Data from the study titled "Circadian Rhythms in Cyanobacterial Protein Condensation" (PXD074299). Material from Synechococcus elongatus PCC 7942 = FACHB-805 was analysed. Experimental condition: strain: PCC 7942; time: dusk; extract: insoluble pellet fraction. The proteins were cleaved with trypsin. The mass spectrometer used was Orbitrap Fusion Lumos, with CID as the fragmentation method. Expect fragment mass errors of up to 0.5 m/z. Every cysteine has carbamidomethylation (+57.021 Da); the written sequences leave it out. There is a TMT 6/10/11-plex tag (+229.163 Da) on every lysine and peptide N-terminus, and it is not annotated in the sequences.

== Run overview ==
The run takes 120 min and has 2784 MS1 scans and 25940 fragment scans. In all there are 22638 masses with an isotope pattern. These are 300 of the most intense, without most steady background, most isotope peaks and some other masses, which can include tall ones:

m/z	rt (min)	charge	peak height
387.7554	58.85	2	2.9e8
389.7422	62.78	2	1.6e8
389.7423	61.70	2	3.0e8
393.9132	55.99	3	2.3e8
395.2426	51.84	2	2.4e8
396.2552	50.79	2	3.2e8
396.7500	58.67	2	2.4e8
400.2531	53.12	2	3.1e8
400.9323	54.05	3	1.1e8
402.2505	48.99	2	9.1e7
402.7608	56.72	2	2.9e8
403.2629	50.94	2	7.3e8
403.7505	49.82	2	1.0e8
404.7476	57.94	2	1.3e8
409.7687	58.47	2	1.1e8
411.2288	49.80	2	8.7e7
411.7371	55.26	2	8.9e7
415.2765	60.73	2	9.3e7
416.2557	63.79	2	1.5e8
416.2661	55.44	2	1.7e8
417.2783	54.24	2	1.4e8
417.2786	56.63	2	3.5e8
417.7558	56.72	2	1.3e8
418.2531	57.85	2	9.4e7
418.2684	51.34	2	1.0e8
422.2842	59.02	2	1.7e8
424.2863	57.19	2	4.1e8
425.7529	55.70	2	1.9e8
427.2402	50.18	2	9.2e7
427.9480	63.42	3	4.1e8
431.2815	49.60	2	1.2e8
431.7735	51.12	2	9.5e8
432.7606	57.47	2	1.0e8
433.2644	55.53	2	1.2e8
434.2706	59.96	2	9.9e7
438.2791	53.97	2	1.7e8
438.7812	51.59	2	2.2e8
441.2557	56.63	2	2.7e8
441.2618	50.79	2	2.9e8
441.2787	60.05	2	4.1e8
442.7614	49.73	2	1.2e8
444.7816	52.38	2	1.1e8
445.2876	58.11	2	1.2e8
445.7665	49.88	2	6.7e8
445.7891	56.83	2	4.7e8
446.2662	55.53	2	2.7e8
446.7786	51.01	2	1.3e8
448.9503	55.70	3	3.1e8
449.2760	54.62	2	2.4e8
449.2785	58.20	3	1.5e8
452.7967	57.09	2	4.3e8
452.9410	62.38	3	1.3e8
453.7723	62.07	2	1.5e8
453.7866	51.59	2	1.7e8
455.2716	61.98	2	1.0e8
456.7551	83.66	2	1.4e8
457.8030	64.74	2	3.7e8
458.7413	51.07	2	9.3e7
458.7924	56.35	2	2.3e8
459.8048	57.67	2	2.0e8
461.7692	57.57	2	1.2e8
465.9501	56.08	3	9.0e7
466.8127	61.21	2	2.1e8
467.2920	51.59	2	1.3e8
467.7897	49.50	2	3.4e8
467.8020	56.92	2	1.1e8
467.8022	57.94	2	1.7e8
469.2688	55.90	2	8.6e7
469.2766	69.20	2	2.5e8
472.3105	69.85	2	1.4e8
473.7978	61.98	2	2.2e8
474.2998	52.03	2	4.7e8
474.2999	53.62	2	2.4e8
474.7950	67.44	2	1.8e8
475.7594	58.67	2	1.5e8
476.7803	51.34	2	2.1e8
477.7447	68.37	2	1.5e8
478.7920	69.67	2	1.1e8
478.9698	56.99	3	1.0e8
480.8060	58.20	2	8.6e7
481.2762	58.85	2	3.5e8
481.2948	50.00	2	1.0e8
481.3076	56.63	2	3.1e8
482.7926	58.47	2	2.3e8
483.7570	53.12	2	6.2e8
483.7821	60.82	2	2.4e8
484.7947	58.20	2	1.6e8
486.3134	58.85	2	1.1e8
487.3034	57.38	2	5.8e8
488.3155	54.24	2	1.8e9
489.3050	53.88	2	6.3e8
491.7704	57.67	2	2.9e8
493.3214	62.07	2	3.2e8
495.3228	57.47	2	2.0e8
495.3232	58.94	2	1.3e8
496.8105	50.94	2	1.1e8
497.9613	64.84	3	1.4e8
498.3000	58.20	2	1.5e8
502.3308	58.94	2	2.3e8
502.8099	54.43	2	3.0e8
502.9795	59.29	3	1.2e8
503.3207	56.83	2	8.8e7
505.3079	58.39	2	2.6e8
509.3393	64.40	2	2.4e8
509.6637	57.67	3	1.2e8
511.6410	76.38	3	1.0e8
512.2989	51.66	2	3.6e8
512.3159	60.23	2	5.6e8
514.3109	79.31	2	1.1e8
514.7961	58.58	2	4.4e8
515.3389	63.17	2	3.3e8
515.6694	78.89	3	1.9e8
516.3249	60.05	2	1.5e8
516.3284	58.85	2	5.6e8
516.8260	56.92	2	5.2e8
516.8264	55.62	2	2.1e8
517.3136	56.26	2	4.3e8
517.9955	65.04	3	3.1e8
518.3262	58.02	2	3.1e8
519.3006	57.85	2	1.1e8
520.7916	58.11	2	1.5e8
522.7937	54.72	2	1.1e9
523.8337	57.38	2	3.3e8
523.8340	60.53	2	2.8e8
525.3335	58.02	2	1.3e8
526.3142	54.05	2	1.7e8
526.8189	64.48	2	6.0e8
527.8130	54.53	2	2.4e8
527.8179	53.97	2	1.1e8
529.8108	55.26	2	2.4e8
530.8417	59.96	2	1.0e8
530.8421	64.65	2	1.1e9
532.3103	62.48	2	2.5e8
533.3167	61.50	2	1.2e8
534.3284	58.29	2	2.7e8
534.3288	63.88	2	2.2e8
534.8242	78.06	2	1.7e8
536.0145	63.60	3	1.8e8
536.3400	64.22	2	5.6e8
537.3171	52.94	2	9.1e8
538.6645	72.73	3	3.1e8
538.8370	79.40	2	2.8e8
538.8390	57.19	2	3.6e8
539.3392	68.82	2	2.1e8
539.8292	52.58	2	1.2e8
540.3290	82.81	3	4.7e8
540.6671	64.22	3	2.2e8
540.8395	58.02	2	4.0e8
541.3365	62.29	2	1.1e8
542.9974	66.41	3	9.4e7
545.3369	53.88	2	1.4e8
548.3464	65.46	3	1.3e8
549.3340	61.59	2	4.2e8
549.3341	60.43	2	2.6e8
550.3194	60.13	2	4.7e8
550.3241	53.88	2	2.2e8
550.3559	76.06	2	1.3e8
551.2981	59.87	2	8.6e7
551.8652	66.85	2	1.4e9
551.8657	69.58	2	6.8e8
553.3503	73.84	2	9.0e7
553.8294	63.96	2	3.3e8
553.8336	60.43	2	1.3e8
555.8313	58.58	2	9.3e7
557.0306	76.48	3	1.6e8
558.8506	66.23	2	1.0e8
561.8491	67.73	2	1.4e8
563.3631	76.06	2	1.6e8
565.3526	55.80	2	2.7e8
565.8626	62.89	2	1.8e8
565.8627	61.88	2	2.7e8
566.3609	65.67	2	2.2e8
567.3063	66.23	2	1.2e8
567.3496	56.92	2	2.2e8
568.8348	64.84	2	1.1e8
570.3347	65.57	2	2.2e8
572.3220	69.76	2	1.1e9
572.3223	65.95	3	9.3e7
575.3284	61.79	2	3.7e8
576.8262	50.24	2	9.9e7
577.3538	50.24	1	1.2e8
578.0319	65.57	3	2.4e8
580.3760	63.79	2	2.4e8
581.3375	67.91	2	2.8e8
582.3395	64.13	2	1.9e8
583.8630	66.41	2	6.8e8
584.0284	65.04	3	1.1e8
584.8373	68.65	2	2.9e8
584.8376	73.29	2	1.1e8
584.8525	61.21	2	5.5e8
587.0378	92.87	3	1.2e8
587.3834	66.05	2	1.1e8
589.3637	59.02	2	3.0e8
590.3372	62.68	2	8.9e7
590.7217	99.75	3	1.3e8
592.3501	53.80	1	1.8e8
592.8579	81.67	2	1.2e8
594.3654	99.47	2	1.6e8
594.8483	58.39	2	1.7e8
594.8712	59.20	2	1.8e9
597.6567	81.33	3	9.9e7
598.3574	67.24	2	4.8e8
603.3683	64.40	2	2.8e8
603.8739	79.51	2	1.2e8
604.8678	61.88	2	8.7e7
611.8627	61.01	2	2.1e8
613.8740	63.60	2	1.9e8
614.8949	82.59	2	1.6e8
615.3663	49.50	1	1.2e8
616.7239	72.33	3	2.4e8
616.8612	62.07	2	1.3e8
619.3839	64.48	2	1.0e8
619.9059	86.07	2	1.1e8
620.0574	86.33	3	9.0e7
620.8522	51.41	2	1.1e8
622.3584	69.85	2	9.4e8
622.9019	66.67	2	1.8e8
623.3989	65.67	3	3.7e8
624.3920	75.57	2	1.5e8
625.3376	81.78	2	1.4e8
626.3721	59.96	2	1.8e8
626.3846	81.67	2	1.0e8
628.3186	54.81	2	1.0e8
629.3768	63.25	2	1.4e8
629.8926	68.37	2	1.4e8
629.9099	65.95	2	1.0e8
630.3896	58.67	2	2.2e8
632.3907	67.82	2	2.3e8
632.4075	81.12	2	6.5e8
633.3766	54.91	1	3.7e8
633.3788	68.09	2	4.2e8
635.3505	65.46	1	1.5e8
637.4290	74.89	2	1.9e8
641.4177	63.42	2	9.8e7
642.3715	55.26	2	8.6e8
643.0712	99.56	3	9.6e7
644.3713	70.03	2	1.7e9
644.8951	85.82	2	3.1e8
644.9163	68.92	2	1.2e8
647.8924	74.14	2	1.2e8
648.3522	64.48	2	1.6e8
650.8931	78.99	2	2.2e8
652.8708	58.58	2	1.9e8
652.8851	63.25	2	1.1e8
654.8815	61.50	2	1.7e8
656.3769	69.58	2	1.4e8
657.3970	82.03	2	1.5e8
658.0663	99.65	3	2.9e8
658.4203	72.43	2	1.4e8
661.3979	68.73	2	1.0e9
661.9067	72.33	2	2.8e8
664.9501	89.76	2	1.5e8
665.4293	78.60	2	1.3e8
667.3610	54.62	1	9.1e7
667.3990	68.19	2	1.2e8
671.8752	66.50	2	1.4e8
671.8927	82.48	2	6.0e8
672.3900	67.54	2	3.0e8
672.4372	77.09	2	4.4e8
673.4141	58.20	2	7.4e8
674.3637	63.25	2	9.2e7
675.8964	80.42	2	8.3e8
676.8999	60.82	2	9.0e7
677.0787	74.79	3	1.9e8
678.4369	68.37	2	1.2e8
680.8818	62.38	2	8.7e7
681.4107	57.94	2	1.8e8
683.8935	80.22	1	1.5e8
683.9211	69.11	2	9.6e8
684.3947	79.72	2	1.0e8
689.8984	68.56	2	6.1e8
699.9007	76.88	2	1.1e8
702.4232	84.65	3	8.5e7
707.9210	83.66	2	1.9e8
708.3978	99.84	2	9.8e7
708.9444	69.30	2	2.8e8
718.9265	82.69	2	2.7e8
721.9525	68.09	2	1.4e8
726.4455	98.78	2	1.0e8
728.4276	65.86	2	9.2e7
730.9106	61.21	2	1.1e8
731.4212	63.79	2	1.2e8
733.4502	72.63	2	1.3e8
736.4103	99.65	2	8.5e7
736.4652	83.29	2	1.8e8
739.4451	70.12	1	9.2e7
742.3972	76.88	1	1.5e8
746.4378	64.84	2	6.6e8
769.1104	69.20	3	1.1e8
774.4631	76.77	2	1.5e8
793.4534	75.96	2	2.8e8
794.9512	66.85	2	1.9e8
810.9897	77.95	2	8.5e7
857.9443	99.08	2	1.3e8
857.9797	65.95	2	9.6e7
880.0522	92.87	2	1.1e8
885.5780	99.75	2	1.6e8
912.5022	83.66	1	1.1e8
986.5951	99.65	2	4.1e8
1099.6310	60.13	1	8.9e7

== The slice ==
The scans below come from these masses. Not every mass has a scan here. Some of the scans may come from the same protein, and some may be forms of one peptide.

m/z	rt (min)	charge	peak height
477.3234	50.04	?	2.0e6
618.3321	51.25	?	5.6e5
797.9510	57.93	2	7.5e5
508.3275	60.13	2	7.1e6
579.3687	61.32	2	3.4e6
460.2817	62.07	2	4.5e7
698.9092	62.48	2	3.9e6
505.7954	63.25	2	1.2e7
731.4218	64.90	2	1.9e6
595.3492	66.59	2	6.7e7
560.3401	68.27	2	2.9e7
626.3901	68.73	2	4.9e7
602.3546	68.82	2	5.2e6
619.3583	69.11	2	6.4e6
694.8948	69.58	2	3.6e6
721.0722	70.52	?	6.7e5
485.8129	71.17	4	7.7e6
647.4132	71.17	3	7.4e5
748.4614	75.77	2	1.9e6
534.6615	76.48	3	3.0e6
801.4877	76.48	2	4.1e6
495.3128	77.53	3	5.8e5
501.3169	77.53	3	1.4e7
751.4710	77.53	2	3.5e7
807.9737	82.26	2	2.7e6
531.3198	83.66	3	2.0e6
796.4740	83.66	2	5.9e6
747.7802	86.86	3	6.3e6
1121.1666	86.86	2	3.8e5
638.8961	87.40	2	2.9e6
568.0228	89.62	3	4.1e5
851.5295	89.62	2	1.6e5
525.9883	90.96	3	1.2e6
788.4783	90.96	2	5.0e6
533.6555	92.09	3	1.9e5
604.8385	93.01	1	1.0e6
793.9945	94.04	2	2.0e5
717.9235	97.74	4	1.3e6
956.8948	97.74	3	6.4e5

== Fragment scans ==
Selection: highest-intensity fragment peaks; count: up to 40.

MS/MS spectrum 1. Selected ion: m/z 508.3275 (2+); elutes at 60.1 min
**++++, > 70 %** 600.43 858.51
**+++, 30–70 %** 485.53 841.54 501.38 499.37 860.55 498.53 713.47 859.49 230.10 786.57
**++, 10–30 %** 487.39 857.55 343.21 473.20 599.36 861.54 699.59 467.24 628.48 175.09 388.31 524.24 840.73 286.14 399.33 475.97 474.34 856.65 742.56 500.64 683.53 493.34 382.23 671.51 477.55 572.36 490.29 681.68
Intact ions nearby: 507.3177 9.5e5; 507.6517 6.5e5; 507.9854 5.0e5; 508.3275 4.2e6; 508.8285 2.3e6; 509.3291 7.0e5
Match: SAIVLQR - 95%
Peak assignments:
m/z 175.09: y1
m/z 286.14: y2-NH3
m/z 388.31: b2
m/z 399.33: y3-NH3
m/z 499.37: parent-H2O++
m/z 501.38: b3
m/z 600.43: b4
m/z 628.48: y5
m/z 699.59: y6
m/z 713.47: b5
m/z 841.54: b6

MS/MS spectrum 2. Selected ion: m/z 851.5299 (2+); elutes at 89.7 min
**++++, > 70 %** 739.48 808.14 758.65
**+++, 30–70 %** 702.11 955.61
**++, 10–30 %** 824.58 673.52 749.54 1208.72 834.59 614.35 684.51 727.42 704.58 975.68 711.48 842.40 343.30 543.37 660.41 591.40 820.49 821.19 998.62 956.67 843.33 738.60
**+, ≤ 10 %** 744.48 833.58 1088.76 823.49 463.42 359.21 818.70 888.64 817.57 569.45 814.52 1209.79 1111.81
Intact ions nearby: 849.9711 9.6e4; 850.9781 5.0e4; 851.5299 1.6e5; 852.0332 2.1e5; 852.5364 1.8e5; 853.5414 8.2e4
Match: EIAALSALIQSK - 99%
Peak assignments:
m/z 359.21: b1
m/z 463.42: y2
m/z 543.37: b3
m/z 591.40: y3
m/z 614.35: b4
m/z 704.58: y4
m/z 727.42: b5
m/z 814.52: b6
m/z 817.57: y5
m/z 842.40: parent-H2O++
m/z 888.64: y6
m/z 975.68: y7
m/z 998.62: b8
m/z 1088.76: y8
m/z 1111.81: b9

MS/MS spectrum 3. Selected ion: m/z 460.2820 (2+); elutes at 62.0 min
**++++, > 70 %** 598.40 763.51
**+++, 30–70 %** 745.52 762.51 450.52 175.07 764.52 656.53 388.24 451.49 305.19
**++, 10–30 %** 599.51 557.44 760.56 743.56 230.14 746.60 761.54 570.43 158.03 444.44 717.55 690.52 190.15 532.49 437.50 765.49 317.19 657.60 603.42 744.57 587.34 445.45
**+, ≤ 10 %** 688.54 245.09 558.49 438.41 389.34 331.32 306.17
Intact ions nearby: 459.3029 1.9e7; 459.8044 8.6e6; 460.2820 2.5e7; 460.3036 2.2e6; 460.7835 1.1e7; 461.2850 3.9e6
Match: unknown

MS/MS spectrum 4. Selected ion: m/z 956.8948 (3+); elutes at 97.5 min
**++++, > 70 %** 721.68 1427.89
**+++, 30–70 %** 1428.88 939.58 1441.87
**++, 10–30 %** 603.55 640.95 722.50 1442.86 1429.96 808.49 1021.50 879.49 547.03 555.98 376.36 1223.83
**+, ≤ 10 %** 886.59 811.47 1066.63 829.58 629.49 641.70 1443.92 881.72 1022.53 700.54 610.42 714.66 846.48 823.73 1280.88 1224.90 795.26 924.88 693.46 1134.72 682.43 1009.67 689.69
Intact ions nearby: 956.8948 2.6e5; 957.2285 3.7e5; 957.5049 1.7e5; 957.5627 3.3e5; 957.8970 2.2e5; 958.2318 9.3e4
Match: PIAVGTIQTLGFPPIIAAADAM(+15.99)VK - 99%
Peak assignments:
m/z 376.36: y1
m/z 555.98: b9++
m/z 610.42: b4
m/z 640.95: b11++
m/z 693.46: y4
m/z 714.66: b12++
m/z 721.68: y12++
m/z 795.26: y13++
m/z 808.49: y5
m/z 811.47: b14++
m/z 823.73: y14++
m/z 879.49: y6
m/z 881.72: b7
m/z 924.88: b16++
m/z 1009.67: b8
m/z 1021.50: y8
m/z 1022.53: y8 iso1
m/z 1134.72: y9
m/z 1223.83: b10
m/z 1224.90: b10 iso1
m/z 1280.88: b11
m/z 1427.89: b12
m/z 1428.88: b12 iso1
m/z 1441.87: y12
m/z 1442.86: y12 iso1

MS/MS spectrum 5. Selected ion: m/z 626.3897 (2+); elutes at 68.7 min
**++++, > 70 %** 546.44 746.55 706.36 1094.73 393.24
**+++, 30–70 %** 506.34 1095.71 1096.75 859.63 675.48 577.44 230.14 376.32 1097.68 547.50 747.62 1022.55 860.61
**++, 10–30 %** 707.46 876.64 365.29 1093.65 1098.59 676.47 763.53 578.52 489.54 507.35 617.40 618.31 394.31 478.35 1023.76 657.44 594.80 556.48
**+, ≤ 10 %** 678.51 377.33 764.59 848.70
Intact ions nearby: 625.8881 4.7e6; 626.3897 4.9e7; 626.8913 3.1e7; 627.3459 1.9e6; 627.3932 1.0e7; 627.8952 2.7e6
Match: YLAEGLK - 99%
Peak assignments:
m/z 365.29: a1
m/z 376.32: y1
m/z 377.33: y1 iso1
m/z 393.24: b1
m/z 394.31: b1 iso1
m/z 478.35: a2
m/z 489.54: y2
m/z 506.34: b2
m/z 507.35: b2 iso1
m/z 546.44: y3
m/z 547.50: y3 iso1
m/z 577.44: b3
m/z 578.52: b3 iso1
m/z 617.40: parent-H2O++
m/z 657.44: y4-H2O
m/z 675.48: y4
m/z 676.47: y4 iso1
m/z 706.36: b4
m/z 707.46: b4 iso1
m/z 746.55: y5
m/z 747.62: y5 iso1
m/z 763.53: b5
m/z 764.59: b5 iso1
m/z 859.63: y6
m/z 860.61: y6 iso1
m/z 876.64: b6

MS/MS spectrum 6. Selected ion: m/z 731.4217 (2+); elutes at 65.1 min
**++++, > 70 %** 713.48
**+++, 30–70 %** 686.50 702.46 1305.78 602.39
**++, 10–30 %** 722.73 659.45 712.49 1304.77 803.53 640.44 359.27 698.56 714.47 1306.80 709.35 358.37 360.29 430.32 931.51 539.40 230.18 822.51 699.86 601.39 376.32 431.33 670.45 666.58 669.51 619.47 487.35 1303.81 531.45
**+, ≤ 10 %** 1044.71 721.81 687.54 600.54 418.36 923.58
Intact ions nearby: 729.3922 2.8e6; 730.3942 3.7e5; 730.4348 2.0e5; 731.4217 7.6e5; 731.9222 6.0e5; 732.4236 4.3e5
Match: STLQYTYK - 99%
Peak assignments:
m/z 358.37: y1-H2O
m/z 359.27: y1-NH3
m/z 376.32: y1
m/z 418.36: b2
m/z 531.45: b3
m/z 539.40: y2
m/z 640.44: y3
m/z 659.45: b4
m/z 722.73: parent-H2O++
m/z 803.53: y4
m/z 822.51: b5
m/z 923.58: b6
m/z 931.51: y5
m/z 1044.71: y6

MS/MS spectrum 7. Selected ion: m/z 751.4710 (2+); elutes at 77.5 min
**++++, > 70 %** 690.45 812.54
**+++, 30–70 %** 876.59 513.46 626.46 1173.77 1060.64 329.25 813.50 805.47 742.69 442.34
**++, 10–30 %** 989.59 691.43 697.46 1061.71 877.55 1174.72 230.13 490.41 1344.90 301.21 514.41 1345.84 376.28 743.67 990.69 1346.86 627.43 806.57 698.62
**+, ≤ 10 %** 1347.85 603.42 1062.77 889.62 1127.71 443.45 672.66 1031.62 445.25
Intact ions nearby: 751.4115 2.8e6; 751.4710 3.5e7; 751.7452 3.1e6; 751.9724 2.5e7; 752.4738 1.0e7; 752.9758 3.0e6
Match: VIAIADSLNK - 99%
Peak assignments:
m/z 301.21: a1
m/z 329.25: b1
m/z 376.28: y1
m/z 442.34: b2
m/z 443.45: b2 iso1
m/z 490.41: y2
m/z 513.46: b3
m/z 514.41: b3 iso1
m/z 603.42: y3
m/z 626.46: b4
m/z 627.43: b4 iso1
m/z 690.45: y4
m/z 691.43: y4 iso1
m/z 697.46: b5
m/z 698.62: b5 iso1
m/z 742.69: parent-H2O++
m/z 805.47: y5
m/z 806.57: y5 iso1
m/z 812.54: b6
m/z 813.50: b6 iso1
m/z 876.59: y6
m/z 877.55: y6 iso1
m/z 989.59: y7
m/z 990.69: y7 iso1
m/z 1060.64: y8
m/z 1061.71: y8 iso1
m/z 1173.77: y9
m/z 1174.72: y9 iso1

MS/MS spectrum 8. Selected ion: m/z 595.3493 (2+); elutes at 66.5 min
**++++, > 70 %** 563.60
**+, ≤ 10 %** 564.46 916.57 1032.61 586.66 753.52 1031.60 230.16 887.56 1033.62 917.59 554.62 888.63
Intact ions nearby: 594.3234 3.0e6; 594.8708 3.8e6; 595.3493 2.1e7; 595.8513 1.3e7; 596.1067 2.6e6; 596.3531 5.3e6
Match: M(+15.99)LINLGQR - 60%
Peak assignments:
m/z 887.56: b6
m/z 888.63: b6 iso1

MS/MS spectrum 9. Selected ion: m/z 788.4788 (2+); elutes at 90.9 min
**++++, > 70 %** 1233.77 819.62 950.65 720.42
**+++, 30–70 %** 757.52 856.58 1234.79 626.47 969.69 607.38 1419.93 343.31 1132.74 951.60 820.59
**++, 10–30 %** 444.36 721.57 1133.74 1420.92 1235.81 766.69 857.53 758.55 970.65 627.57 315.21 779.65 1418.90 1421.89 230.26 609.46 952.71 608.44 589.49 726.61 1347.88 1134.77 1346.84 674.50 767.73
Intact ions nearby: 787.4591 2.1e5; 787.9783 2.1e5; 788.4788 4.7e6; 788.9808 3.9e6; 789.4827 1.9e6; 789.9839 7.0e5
Match: ITYLVMPIQLR - 99%
Peak assignments:
m/z 315.21: a1
m/z 343.31: b1
m/z 444.36: b2
m/z 589.49: b3-H2O
m/z 607.38: b3
m/z 608.44: b3 iso1
m/z 609.46: y5-NH3
m/z 626.47: y5
m/z 627.57: y5 iso1
m/z 720.42: b4
m/z 721.57: b4 iso1
m/z 757.52: y6
m/z 758.55: y6 iso1
m/z 779.65: parent-H2O++
m/z 819.62: b5
m/z 820.59: b5 iso1
m/z 856.58: y7
m/z 857.53: y7 iso1
m/z 950.65: b6
m/z 951.60: b6 iso1
m/z 969.69: y8
m/z 970.65: y8 iso1
m/z 1132.74: y9
m/z 1133.74: y9 iso1
m/z 1233.77: y10
m/z 1234.79: y10 iso1

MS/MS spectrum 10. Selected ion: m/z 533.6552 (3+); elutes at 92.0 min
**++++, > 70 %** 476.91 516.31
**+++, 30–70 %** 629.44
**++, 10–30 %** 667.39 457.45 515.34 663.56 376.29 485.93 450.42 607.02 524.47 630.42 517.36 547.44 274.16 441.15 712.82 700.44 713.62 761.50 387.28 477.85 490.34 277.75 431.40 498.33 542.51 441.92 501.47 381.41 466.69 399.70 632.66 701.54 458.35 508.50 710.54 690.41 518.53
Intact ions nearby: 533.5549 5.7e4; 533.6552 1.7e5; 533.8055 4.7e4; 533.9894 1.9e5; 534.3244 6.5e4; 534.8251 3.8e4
Match: AGVPIMTALEIVR - 99%
Peak assignments:
m/z 274.16: y2
m/z 387.28: y3
m/z 399.70: b6++
m/z 450.42: b7++
m/z 466.69: y8++
m/z 476.91: b8-H2O++
m/z 485.93: b8++
m/z 498.33: y4-H2O
m/z 516.31: y4
m/z 517.36: y4 iso1
m/z 542.51: b9++
m/z 607.02: b10++
m/z 629.44: y5
m/z 630.42: y5 iso1
m/z 663.56: b11++
m/z 667.39: b5
m/z 700.44: y6

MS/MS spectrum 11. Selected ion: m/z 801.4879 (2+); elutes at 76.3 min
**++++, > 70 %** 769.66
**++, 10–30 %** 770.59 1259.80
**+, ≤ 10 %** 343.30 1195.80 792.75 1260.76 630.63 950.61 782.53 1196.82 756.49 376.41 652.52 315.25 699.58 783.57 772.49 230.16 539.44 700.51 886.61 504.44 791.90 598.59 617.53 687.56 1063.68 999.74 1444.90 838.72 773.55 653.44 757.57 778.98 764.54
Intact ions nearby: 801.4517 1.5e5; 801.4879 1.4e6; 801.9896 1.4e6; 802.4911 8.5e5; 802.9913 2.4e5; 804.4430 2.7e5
Match: LPVLGEM(+15.99)IQK - 99%
Peak assignments:
m/z 315.25: a1
m/z 343.30: b1
m/z 376.41: y1
m/z 504.44: y2
m/z 539.44: b3
m/z 617.53: y3
m/z 630.63: y9++
m/z 652.52: b4
m/z 653.44: b4 iso1
m/z 764.54: y4
m/z 792.75: parent-H2O++
m/z 950.61: y6
m/z 1259.80: y9
m/z 1260.76: y9 iso1

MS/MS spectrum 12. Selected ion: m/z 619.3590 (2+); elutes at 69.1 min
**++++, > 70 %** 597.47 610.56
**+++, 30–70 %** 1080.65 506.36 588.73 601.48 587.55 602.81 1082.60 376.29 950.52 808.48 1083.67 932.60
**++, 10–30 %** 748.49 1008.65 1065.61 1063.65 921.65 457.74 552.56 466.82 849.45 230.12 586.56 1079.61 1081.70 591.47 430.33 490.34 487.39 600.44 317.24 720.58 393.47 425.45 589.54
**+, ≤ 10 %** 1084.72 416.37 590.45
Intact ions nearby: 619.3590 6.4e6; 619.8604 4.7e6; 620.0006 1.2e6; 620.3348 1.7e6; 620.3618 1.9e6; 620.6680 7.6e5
Match: SLGNFTTIR - 99%
Peak assignments:
m/z 317.24: b1
m/z 376.29: y6++
m/z 430.33: b2
m/z 487.39: b3
m/z 490.34: y4
m/z 601.48: b4
m/z 610.56: parent-H2O++
m/z 748.49: b5
m/z 808.48: y7
m/z 849.45: b6
m/z 921.65: y8
m/z 932.60: b7-H2O
m/z 950.52: b7
m/z 1063.65: b8

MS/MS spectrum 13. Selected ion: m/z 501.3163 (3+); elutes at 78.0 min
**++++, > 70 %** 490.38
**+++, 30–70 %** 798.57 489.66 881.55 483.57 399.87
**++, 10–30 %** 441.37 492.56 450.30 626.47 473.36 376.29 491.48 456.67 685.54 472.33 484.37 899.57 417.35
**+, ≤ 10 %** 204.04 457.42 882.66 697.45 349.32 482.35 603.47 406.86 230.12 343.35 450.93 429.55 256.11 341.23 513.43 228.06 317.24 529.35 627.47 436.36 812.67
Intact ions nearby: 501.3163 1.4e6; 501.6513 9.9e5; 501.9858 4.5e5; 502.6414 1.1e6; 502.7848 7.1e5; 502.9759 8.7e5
The same neutral mass as scan 7, in a different charge state and at about the same time. Recurring here: scan 7's b3, b4, b5, b6, y1, y2 and y3.
Match: VIAIADSLNK - 99%
Peak assignments:
m/z 349.32: b5++
m/z 376.29: y1
m/z 406.86: b6++
m/z 441.37: b7-H2O++
m/z 450.30: b7++
m/z 472.33: y2-H2O
m/z 473.36: y2-NH3
m/z 490.38: y2
m/z 491.48: y2 iso1
m/z 513.43: b3
m/z 603.47: y3
m/z 626.47: b4
m/z 627.47: b4 iso1
m/z 697.45: b5
m/z 812.67: b6
m/z 881.55: b7-H2O
m/z 882.66: b7-H2O iso1
m/z 899.57: b7

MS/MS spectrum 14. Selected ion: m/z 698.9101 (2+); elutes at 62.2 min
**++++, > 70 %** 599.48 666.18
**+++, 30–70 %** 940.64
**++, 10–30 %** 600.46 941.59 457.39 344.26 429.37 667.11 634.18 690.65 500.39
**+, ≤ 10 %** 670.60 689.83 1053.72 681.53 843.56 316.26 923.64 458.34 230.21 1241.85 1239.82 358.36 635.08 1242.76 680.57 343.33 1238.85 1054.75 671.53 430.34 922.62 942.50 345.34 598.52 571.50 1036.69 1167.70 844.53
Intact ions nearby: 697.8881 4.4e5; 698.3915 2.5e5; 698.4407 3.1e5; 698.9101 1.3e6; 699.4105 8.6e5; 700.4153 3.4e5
Match: NLPPSAGGLVSR - 90%
Peak assignments:
m/z 316.26: a1
m/z 343.33: y3-H2O
m/z 344.26: b1
m/z 429.37: a2
m/z 457.39: b2
m/z 458.34: b2 iso1
m/z 571.50: y6-NH3
m/z 843.56: y9
m/z 844.53: y9 iso1
m/z 922.62: y10-H2O
m/z 923.64: b8
m/z 940.64: y10
m/z 941.59: y10 iso1
m/z 1053.72: y11
m/z 1054.75: y11 iso1

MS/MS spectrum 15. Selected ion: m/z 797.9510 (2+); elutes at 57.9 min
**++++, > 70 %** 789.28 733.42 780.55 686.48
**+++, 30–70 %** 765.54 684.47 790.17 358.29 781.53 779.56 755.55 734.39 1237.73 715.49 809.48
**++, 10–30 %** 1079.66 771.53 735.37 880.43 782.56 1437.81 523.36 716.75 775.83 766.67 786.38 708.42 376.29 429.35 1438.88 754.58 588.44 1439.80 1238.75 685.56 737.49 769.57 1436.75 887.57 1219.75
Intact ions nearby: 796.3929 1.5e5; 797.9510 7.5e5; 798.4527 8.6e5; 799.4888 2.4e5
Match: QASAQATGQFK - 99%
Peak assignments:
m/z 358.29: b1
m/z 376.29: y1
m/z 429.35: b2
m/z 523.36: y2
m/z 708.42: y4
m/z 715.49: b5
m/z 786.38: b6
m/z 789.28: parent-H2O++
m/z 809.48: y5
m/z 880.43: y6
m/z 887.57: b7
m/z 1079.66: y8
m/z 1219.75: b10 or y10-H2O
m/z 1237.73: y10
m/z 1238.75: y10 iso1

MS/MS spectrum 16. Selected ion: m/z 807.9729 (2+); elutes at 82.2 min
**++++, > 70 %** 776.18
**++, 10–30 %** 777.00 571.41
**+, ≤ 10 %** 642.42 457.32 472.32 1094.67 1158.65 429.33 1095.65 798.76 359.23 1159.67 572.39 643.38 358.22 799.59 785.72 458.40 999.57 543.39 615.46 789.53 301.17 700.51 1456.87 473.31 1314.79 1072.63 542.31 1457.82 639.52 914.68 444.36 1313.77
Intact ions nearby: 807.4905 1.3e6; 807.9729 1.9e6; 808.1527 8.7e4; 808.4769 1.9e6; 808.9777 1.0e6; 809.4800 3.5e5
Match: AGVPIM(+15.99)TALEIVR - 90%
Peak assignments:
m/z 301.17: b1
m/z 358.22: b2
m/z 429.33: a3
m/z 457.32: b3
m/z 458.40: b3 iso1
m/z 1158.65: y10
m/z 1159.67: y10 iso1

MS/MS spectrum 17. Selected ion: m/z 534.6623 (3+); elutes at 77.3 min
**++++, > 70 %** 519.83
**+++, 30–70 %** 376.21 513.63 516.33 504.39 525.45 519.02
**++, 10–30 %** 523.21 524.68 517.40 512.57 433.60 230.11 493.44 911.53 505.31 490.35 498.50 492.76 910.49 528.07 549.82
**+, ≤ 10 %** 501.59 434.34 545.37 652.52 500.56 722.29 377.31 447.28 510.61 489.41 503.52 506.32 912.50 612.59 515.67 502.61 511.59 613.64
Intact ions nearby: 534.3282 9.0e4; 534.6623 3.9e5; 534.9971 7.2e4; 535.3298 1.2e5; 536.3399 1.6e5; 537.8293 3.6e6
Same neutral mass as scan 11, in a different charge state. Recurring here: scan 11's b4, y1 and y2.
Match: LPVLGEM(+15.99)IQK - 90%
Peak assignments:
m/z 376.21: y1
m/z 377.31: y1 iso1
m/z 447.28: y5++
m/z 493.44: b7++
m/z 504.39: y2
m/z 505.31: y2 iso1
m/z 549.82: b8++
m/z 652.52: b4

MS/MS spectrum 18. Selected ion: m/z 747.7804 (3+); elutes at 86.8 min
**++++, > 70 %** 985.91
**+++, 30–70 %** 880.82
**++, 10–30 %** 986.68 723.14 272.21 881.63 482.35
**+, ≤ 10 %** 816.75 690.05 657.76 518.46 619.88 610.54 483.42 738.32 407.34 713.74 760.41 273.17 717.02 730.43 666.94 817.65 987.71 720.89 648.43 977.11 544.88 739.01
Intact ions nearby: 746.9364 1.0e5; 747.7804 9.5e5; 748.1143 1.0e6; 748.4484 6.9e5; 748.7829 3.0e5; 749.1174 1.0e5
Match: TSIFKPSLGELQPLPVG - 90%
Peak assignments:
m/z 272.21: y3
m/z 482.35: y5
m/z 483.42: y5 iso1
m/z 518.46: b5++
m/z 816.75: b11++
m/z 880.82: b12++
m/z 985.91: b14++

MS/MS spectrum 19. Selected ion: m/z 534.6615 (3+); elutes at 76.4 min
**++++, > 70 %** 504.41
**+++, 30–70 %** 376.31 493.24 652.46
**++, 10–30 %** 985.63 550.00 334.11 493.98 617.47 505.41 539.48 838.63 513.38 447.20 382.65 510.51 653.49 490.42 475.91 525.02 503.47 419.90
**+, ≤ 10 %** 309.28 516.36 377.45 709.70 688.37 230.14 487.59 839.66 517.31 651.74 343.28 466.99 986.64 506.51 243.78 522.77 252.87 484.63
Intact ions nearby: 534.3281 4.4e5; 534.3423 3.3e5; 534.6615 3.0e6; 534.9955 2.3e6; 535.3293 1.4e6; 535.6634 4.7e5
The same neutral mass as scan 11, at another charge and at about the same time. Recurring here: scan 11's b1, b3, b4, y1, y2 and y3.
Match: LPVLGEM(+15.99)IQK - 99%
Peak assignments:
m/z 252.87: y2++
m/z 309.28: y3++
m/z 343.28: b1
m/z 376.31: y1
m/z 377.45: y1 iso1
m/z 419.90: b6++
m/z 447.20: y5++
m/z 466.99: y6-H2O++
m/z 475.91: y6++
m/z 493.24: b7++
m/z 504.41: y2
m/z 505.41: y2 iso1
m/z 539.48: b3
m/z 550.00: b8++
m/z 617.47: y3
m/z 652.46: b4
m/z 653.49: b4 iso1
m/z 838.63: b6
m/z 839.66: b6 iso1
m/z 985.63: b7
m/z 986.64: b7 iso1

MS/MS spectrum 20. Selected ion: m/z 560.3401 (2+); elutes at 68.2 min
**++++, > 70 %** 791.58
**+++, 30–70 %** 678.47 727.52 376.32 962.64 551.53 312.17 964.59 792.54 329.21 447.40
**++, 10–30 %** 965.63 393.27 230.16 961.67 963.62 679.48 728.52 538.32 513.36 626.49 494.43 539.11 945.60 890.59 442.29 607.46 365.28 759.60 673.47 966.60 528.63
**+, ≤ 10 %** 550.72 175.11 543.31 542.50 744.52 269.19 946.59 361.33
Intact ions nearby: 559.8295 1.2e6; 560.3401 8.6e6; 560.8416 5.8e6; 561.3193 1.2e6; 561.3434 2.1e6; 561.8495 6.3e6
Match: YTLAIPGR - 99%
Peak assignments:
m/z 175.11: y1
m/z 329.21: y3
m/z 365.28: a1
m/z 393.27: b1
m/z 442.29: y4
m/z 494.43: b2
m/z 513.36: y5
m/z 551.53: parent-H2O++
m/z 607.46: b3
m/z 626.49: y6
m/z 678.47: b4
m/z 679.48: b4 iso1
m/z 727.52: y7
m/z 728.52: y7 iso1
m/z 791.58: b5
m/z 792.54: b5 iso1
m/z 945.60: b7
m/z 946.59: b7 iso1

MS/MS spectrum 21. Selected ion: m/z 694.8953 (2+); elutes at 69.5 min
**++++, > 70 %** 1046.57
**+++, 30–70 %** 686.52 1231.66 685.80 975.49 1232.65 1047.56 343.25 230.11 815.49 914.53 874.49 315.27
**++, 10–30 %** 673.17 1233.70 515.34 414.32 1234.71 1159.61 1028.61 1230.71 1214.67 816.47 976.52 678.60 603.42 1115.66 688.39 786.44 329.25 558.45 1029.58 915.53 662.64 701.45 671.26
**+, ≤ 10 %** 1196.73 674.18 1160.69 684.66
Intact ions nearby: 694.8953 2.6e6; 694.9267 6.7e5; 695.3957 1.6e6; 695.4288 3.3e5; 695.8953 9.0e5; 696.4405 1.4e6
Match: IATWNVNSVR - 99%
Peak assignments:
m/z 315.27: a1
m/z 343.25: b1
m/z 414.32: b2
m/z 515.34: b3
m/z 685.80: parent-H2O++
m/z 688.39: y6
m/z 701.45: b4
m/z 815.49: b5
m/z 816.47: b5 iso1
m/z 874.49: y7
m/z 914.53: b6
m/z 915.53: b6 iso1
m/z 975.49: y8
m/z 976.52: y8 iso1
m/z 1028.61: b7
m/z 1029.58: b7 iso1
m/z 1046.57: y9
m/z 1047.56: y9 iso1
m/z 1115.66: b8
m/z 1196.73: b9-H2O
m/z 1214.67: b9

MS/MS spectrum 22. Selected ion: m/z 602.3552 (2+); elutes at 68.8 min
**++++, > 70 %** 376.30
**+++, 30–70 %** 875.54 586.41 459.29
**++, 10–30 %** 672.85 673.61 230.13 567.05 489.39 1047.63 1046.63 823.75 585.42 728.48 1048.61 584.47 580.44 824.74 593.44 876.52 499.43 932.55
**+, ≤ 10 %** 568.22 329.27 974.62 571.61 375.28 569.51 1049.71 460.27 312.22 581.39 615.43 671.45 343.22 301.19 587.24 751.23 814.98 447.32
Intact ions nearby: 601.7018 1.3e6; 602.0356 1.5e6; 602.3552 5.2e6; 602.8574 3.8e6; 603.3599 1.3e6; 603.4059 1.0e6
Match: VGTQLFGPR - 99%
Peak assignments:
m/z 301.19: a1
m/z 312.22: y3-NH3
m/z 329.27: b1 or y3
m/z 459.29: a3
m/z 593.44: parent-H2O++
m/z 615.43: b4
m/z 728.48: b5
m/z 875.54: y8
m/z 876.52: y8 iso1
m/z 932.55: b7

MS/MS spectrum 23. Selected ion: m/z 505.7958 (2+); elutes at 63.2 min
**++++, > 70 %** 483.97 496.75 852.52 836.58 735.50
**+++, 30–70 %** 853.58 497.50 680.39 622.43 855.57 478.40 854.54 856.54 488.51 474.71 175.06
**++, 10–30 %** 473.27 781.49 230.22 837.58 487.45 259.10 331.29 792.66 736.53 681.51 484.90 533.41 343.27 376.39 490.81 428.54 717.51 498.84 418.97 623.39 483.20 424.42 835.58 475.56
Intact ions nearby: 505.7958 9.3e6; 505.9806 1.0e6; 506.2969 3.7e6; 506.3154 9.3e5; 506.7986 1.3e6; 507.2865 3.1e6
Match: TFGSLTR - 99%
Peak assignments:
m/z 175.06: y1
m/z 331.29: b1
m/z 478.40: b2
m/z 496.75: parent-H2O++
m/z 533.41: y5
m/z 622.43: b4
m/z 623.39: b4 iso1
m/z 680.39: y6
m/z 681.51: y6 iso1
m/z 717.51: b5-H2O
m/z 735.50: b5
m/z 736.53: b5 iso1
m/z 836.58: b6
m/z 837.58: b6 iso1

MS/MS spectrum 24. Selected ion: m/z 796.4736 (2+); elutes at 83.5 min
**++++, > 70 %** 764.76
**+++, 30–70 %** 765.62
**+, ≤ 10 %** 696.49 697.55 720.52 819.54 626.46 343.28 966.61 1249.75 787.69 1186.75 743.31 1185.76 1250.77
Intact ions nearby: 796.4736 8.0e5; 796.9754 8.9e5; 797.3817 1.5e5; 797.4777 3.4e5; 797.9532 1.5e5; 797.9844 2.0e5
Relative to scan 9, this peptide measures about 15.99 Da heavier. Shared peaks include scan 9's b1, b4 and b5. Moved by the same mass: scan 9's b6 to 966.61.
Match: ITYLVM(+15.99)PIQLR - 90%
Peak assignments:
m/z 343.28: b1
m/z 720.52: b4
m/z 819.54: b5
m/z 966.61: b6

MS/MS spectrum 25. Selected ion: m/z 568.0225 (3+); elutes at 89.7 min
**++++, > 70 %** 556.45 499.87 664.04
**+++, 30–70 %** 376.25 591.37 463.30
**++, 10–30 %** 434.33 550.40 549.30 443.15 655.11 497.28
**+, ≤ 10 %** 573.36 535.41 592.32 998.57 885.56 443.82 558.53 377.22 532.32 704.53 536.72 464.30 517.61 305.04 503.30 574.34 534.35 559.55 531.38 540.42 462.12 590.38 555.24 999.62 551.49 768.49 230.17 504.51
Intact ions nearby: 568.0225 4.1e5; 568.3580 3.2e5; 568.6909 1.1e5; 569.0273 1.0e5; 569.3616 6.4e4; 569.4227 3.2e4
The same neutral mass as scan 2, at another charge and at about the same time. Recurring here: scan 2's b8, y2, y3 and y4.
Match: EIAALSALIQSK - 90%
Peak assignments:
m/z 376.25: y1
m/z 377.22: y1 iso1
m/z 434.33: b7-H2O++
m/z 443.15: b7++
m/z 463.30: y2
m/z 464.30: y2 iso1
m/z 499.87: b8++
m/z 556.45: b9++
m/z 573.36: y3-H2O
m/z 591.37: y3
m/z 592.32: y3 iso1
m/z 655.11: b11-H2O++
m/z 664.04: b11++
m/z 704.53: y4
m/z 885.56: b7
m/z 998.57: b8
m/z 999.62: b8 iso1

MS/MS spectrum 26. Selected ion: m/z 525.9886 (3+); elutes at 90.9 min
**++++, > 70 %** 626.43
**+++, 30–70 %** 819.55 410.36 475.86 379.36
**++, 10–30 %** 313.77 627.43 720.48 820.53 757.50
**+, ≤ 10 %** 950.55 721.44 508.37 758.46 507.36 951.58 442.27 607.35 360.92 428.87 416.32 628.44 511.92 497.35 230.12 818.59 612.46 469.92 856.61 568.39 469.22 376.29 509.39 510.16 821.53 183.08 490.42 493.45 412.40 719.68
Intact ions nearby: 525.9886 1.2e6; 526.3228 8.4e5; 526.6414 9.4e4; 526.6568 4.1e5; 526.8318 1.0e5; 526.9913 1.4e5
The same neutral mass as scan 9, at another charge and at about the same time. Shared peaks include that scan's b3, b4, b5, b6, y5, y6 and y7.
Match: ITYLVMPIQLR - 99%
Peak assignments:
m/z 313.77: y5++
m/z 379.36: y6++
m/z 410.36: b5++
m/z 428.87: y7++
m/z 475.86: b6++
m/z 607.35: b3
m/z 626.43: y5
m/z 627.43: y5 iso1
m/z 720.48: b4
m/z 721.44: b4 iso1
m/z 757.50: y6
m/z 758.46: y6 iso1
m/z 819.55: b5
m/z 820.53: b5 iso1
m/z 856.61: y7
m/z 950.55: b6
m/z 951.58: b6 iso1

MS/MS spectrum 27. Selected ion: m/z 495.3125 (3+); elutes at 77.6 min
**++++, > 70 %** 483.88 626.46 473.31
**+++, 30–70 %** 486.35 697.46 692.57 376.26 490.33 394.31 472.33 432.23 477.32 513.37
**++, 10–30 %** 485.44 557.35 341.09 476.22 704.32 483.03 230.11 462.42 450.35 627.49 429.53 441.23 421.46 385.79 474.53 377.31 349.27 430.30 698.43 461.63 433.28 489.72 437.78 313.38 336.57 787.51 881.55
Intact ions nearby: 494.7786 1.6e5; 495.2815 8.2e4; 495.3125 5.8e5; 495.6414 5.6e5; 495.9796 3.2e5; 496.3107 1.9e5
Relative to scan 13, the neutral mass is about 18.01 Da lighter. The peaks in common include that scan's b3, b4, b5, b5++, y1 and y2. Shifted by that mass, divided by the ion's charge: scan 13's b7 to 881.55, b7++ to 441.23.
Match: VIAIADS(-18.01)LNK - 55% or VIAIAD(-18.01)SLNK - 30%
Peak assignments for the leading candidate:
m/z 349.27: b5++
m/z 376.26: y1
m/z 377.31: y1 iso1
m/z 394.31: y5++
m/z 432.23: b7-H2O++
m/z 441.23: b7++
m/z 472.33: y2-H2O
m/z 473.31: y2-NH3
m/z 485.44: a3
m/z 486.35: y7++
m/z 490.33: y2
m/z 513.37: b3
m/z 626.46: b4
m/z 627.49: b4 iso1
m/z 697.46: b5
m/z 698.43: b5 iso1
m/z 787.51: y5
m/z 881.55: b7

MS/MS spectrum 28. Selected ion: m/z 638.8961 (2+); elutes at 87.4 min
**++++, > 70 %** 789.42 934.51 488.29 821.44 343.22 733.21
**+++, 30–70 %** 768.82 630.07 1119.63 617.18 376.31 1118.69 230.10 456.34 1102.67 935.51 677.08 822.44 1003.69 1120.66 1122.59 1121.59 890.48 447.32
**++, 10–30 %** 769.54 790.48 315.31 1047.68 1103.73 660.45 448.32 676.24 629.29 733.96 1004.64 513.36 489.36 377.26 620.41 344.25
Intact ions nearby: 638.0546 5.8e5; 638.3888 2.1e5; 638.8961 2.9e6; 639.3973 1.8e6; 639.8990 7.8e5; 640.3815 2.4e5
Match: LLGFETLVR - 99%
Peak assignments:
m/z 315.31: a1
m/z 343.22: b1
m/z 456.34: b2
m/z 488.29: y4
m/z 489.36: y4 iso1
m/z 513.36: b3
m/z 617.18: y5
m/z 630.07: parent-H2O++
m/z 660.45: b4
m/z 789.42: b5
m/z 790.48: b5 iso1
m/z 821.44: y7
m/z 822.44: y7 iso1
m/z 890.48: b6
m/z 934.51: y8
m/z 935.51: y8 iso1
m/z 1003.69: b7
m/z 1004.64: b7 iso1
m/z 1102.67: b8
m/z 1103.73: b8 iso1

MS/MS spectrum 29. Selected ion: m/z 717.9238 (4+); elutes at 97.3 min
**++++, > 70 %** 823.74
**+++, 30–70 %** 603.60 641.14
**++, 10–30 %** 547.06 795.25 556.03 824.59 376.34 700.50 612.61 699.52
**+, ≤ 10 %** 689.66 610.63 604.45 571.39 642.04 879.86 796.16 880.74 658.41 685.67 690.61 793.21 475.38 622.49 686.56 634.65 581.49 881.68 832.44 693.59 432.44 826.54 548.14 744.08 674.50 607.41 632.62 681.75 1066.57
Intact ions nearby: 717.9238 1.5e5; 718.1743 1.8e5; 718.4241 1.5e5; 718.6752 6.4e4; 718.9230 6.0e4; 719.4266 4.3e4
Same neutral mass as scan 4, at another charge and at about the same time. The peaks in common include that scan's b4, b9++, b11++, y1, y4, y13++ and y14++.
Match: PIAVGTIQTLGFPPIIAAADAM(+15.99)VK - 90%
Peak assignments:
m/z 376.34: y1
m/z 475.38: y2
m/z 556.03: b9++
m/z 610.63: b4
m/z 612.61: b10++
m/z 622.49: y3
m/z 641.14: b11++
m/z 693.59: y4
m/z 795.25: y13++
m/z 823.74: y14++

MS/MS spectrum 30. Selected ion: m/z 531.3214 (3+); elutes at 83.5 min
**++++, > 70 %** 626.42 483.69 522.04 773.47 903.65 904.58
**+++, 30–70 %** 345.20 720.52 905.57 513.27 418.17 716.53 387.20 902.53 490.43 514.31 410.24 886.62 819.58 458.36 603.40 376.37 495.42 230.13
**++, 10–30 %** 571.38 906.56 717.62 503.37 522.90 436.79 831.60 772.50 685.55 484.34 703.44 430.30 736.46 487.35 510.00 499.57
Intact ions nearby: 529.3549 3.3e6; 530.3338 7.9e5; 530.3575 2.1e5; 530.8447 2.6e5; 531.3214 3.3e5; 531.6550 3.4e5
Relative to scan 26, this peptide measures about 16.00 Da heavier. Recurring here: scan 26's b4, b5, b5++ and y5. Moved by the same mass, divided by the ion's charge: scan 26's b6++ to 483.69, y6 to 773.47, y6++ to 387.20, y7++ to 436.79.
Match: ITYLVM(+15.99)PIQLR - 90%
Peak assignments:
m/z 387.20: y6++
m/z 410.24: b5++
m/z 436.79: y7++
m/z 483.69: b6++
m/z 626.42: y5
m/z 720.52: b4
m/z 773.47: y6
m/z 819.58: b5

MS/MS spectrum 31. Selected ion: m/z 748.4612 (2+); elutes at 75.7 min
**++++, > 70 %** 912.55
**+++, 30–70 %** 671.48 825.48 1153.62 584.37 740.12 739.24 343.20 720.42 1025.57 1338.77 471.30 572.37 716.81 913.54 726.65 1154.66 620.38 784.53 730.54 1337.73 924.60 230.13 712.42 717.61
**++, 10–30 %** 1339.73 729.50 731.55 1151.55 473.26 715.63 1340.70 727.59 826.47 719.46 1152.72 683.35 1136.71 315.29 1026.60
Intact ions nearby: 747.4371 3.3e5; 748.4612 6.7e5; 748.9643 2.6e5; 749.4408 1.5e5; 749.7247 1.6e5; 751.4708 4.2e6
Match: LQTVLQPIAAGR - 99%
Peak assignments:
m/z 315.29: a1
m/z 343.20: b1
m/z 471.30: b2
m/z 572.37: b3
m/z 584.37: y6
m/z 671.48: b4
m/z 712.42: y7
m/z 739.24: parent-H2O++
m/z 784.53: b5
m/z 825.48: y8
m/z 826.47: y8 iso1
m/z 912.55: b6
m/z 913.54: b6 iso1
m/z 924.60: y9
m/z 1025.57: y10
m/z 1026.60: y10 iso1
m/z 1136.71: y11-NH3
m/z 1153.62: y11
m/z 1154.66: y11 iso1

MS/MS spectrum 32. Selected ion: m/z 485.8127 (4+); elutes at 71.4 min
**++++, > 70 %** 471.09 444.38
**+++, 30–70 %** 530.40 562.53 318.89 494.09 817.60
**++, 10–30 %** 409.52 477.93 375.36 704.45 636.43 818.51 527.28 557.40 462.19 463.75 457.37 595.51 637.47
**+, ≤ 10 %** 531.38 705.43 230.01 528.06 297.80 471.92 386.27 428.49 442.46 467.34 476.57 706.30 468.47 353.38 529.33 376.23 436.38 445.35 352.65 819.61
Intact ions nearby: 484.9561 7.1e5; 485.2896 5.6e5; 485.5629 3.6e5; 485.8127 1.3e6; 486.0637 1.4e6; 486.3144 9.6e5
Match: VVEFLHVKPGK - 99%
Peak assignments:
m/z 375.36: y6+++
m/z 409.52: b5++
m/z 428.49: b2
m/z 444.38: y4++
m/z 462.19: y8+++
m/z 471.09: b8+++
m/z 477.93: b6++
m/z 494.09: y5++
m/z 527.28: b7++
m/z 529.33: a3
m/z 530.40: y3
m/z 531.38: y3 iso1
m/z 557.40: b3
m/z 562.53: y6++
m/z 704.45: b4
m/z 705.43: b4 iso1
m/z 817.60: b5
m/z 818.51: b5 iso1

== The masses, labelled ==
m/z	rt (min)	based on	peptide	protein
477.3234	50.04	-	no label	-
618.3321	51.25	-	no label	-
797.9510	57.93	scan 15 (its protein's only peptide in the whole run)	QASAQATGQFK	Succinate dehydrogenase subunit B (Q31N06) (rests on one peptide)
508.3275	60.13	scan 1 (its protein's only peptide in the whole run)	SAIVLQR	Inositol monophosphate family protein (Q31MC6) (rests on one peptide)
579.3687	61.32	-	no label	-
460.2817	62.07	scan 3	no label	-
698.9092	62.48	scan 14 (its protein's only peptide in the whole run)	NLPPSAGGLVSR	General secretion pathway protein D (Q31KD9) (rests on one peptide)
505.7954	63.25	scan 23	TFGSLTR	Fimbrial assembly protein PilC-like (Q31LH0)
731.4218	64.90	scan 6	STLQYTYK	efp
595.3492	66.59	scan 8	M(+15.99)LINLGQR (uncertain)	Plastoquinone biosynthesis coenzyme/ Coq4 family protein (Q31RI3), if the peptide is right
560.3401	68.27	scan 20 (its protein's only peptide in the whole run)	YTLAIPGR	DUF2808 domain-containing protein (Q31MS6) (rests on one peptide)
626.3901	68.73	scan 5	YLAEGLK	dnaN
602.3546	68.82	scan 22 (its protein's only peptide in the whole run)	VGTQLFGPR	Pyridoxal phosphate homeostasis protein (Q31LH9) (rests on one peptide)
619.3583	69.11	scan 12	SLGNFTTIR	cysS
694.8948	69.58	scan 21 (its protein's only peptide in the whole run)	IATWNVNSVR	Exodeoxyribonuclease III (Q31JY2) (rests on one peptide)
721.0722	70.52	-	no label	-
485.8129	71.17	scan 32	VVEFLHVKPGK	efp
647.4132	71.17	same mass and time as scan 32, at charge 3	VVEFLHVKPGK	efp
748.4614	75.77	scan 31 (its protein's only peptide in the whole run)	LQTVLQPIAAGR	histidine kinase (Q31KZ7) (rests on one peptide)
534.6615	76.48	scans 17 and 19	LPVLGEM(+15.99)IQK	Fimbrial assembly protein PilC-like (Q31LH0)
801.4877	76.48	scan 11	LPVLGEM(+15.99)IQK	Fimbrial assembly protein PilC-like (Q31LH0)
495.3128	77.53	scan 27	VIAIADS(-18.01)LNK (site uncertain)	Plastoquinone biosynthesis coenzyme/ Coq4 family protein (Q31RI3)
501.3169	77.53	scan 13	VIAIADSLNK	Plastoquinone biosynthesis coenzyme/ Coq4 family protein (Q31RI3)
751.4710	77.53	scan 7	VIAIADSLNK	Plastoquinone biosynthesis coenzyme/ Coq4 family protein (Q31RI3)
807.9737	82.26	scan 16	AGVPIM(+15.99)TALEIVR	Fimbrial assembly protein PilC-like (Q31LH0)
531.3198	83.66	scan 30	ITYLVM(+15.99)PIQLR	dnaN
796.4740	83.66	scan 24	ITYLVM(+15.99)PIQLR	dnaN
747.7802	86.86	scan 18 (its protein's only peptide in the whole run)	TSIFKPSLGELQPLPVG	Metallo-beta-lactamase domain-containing protein (Q31Q32) (rests on one peptide)
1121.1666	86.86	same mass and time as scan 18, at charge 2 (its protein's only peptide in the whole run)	TSIFKPSLGELQPLPVG	Metallo-beta-lactamase domain-containing protein (Q31Q32) (rests on one peptide)
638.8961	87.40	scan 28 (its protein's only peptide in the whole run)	LLGFETLVR	Diguanylate cyclase/phosphodiesterase with PAS/PAC sensor(S) (Q31MH3) (rests on one peptide)
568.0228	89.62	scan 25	EIAALSALIQSK	Diguanylate cyclase (GGDEF domain) (Q31NP1)
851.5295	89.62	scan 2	EIAALSALIQSK	Diguanylate cyclase (GGDEF domain) (Q31NP1)
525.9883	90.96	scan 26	ITYLVMPIQLR	dnaN
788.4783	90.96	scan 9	ITYLVMPIQLR	dnaN
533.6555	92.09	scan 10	AGVPIMTALEIVR	Fimbrial assembly protein PilC-like (Q31LH0)
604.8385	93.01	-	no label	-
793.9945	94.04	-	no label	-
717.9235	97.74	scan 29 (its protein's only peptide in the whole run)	PIAVGTIQTLGFPPIIAAADAM(+15.99)VK	ccmK3 (rests on one peptide)
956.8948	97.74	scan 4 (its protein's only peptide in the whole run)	PIAVGTIQTLGFPPIIAAADAM(+15.99)VK	ccmK3 (rests on one peptide)

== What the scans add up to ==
- Scans 5, 9, 24, 26 and 30: 2 peptides of Beta sliding clamp (dnaN, P52023). These scans cover residues 330-336 and 364-374 of its 375 residues.
- Scans 6 and 32: 2 peptides of Elongation factor P (efp, Q54760). These scans cover residues 22-32 and 68-75 of its 185 residues.
- Scans 10, 11, 16, 17, 19 and 23: 3 peptides of Fimbrial assembly protein PilC-like (Synpcc7942_2069, Q31LH0). These scans cover residues 263-272 and 281-300 of its 410 residues.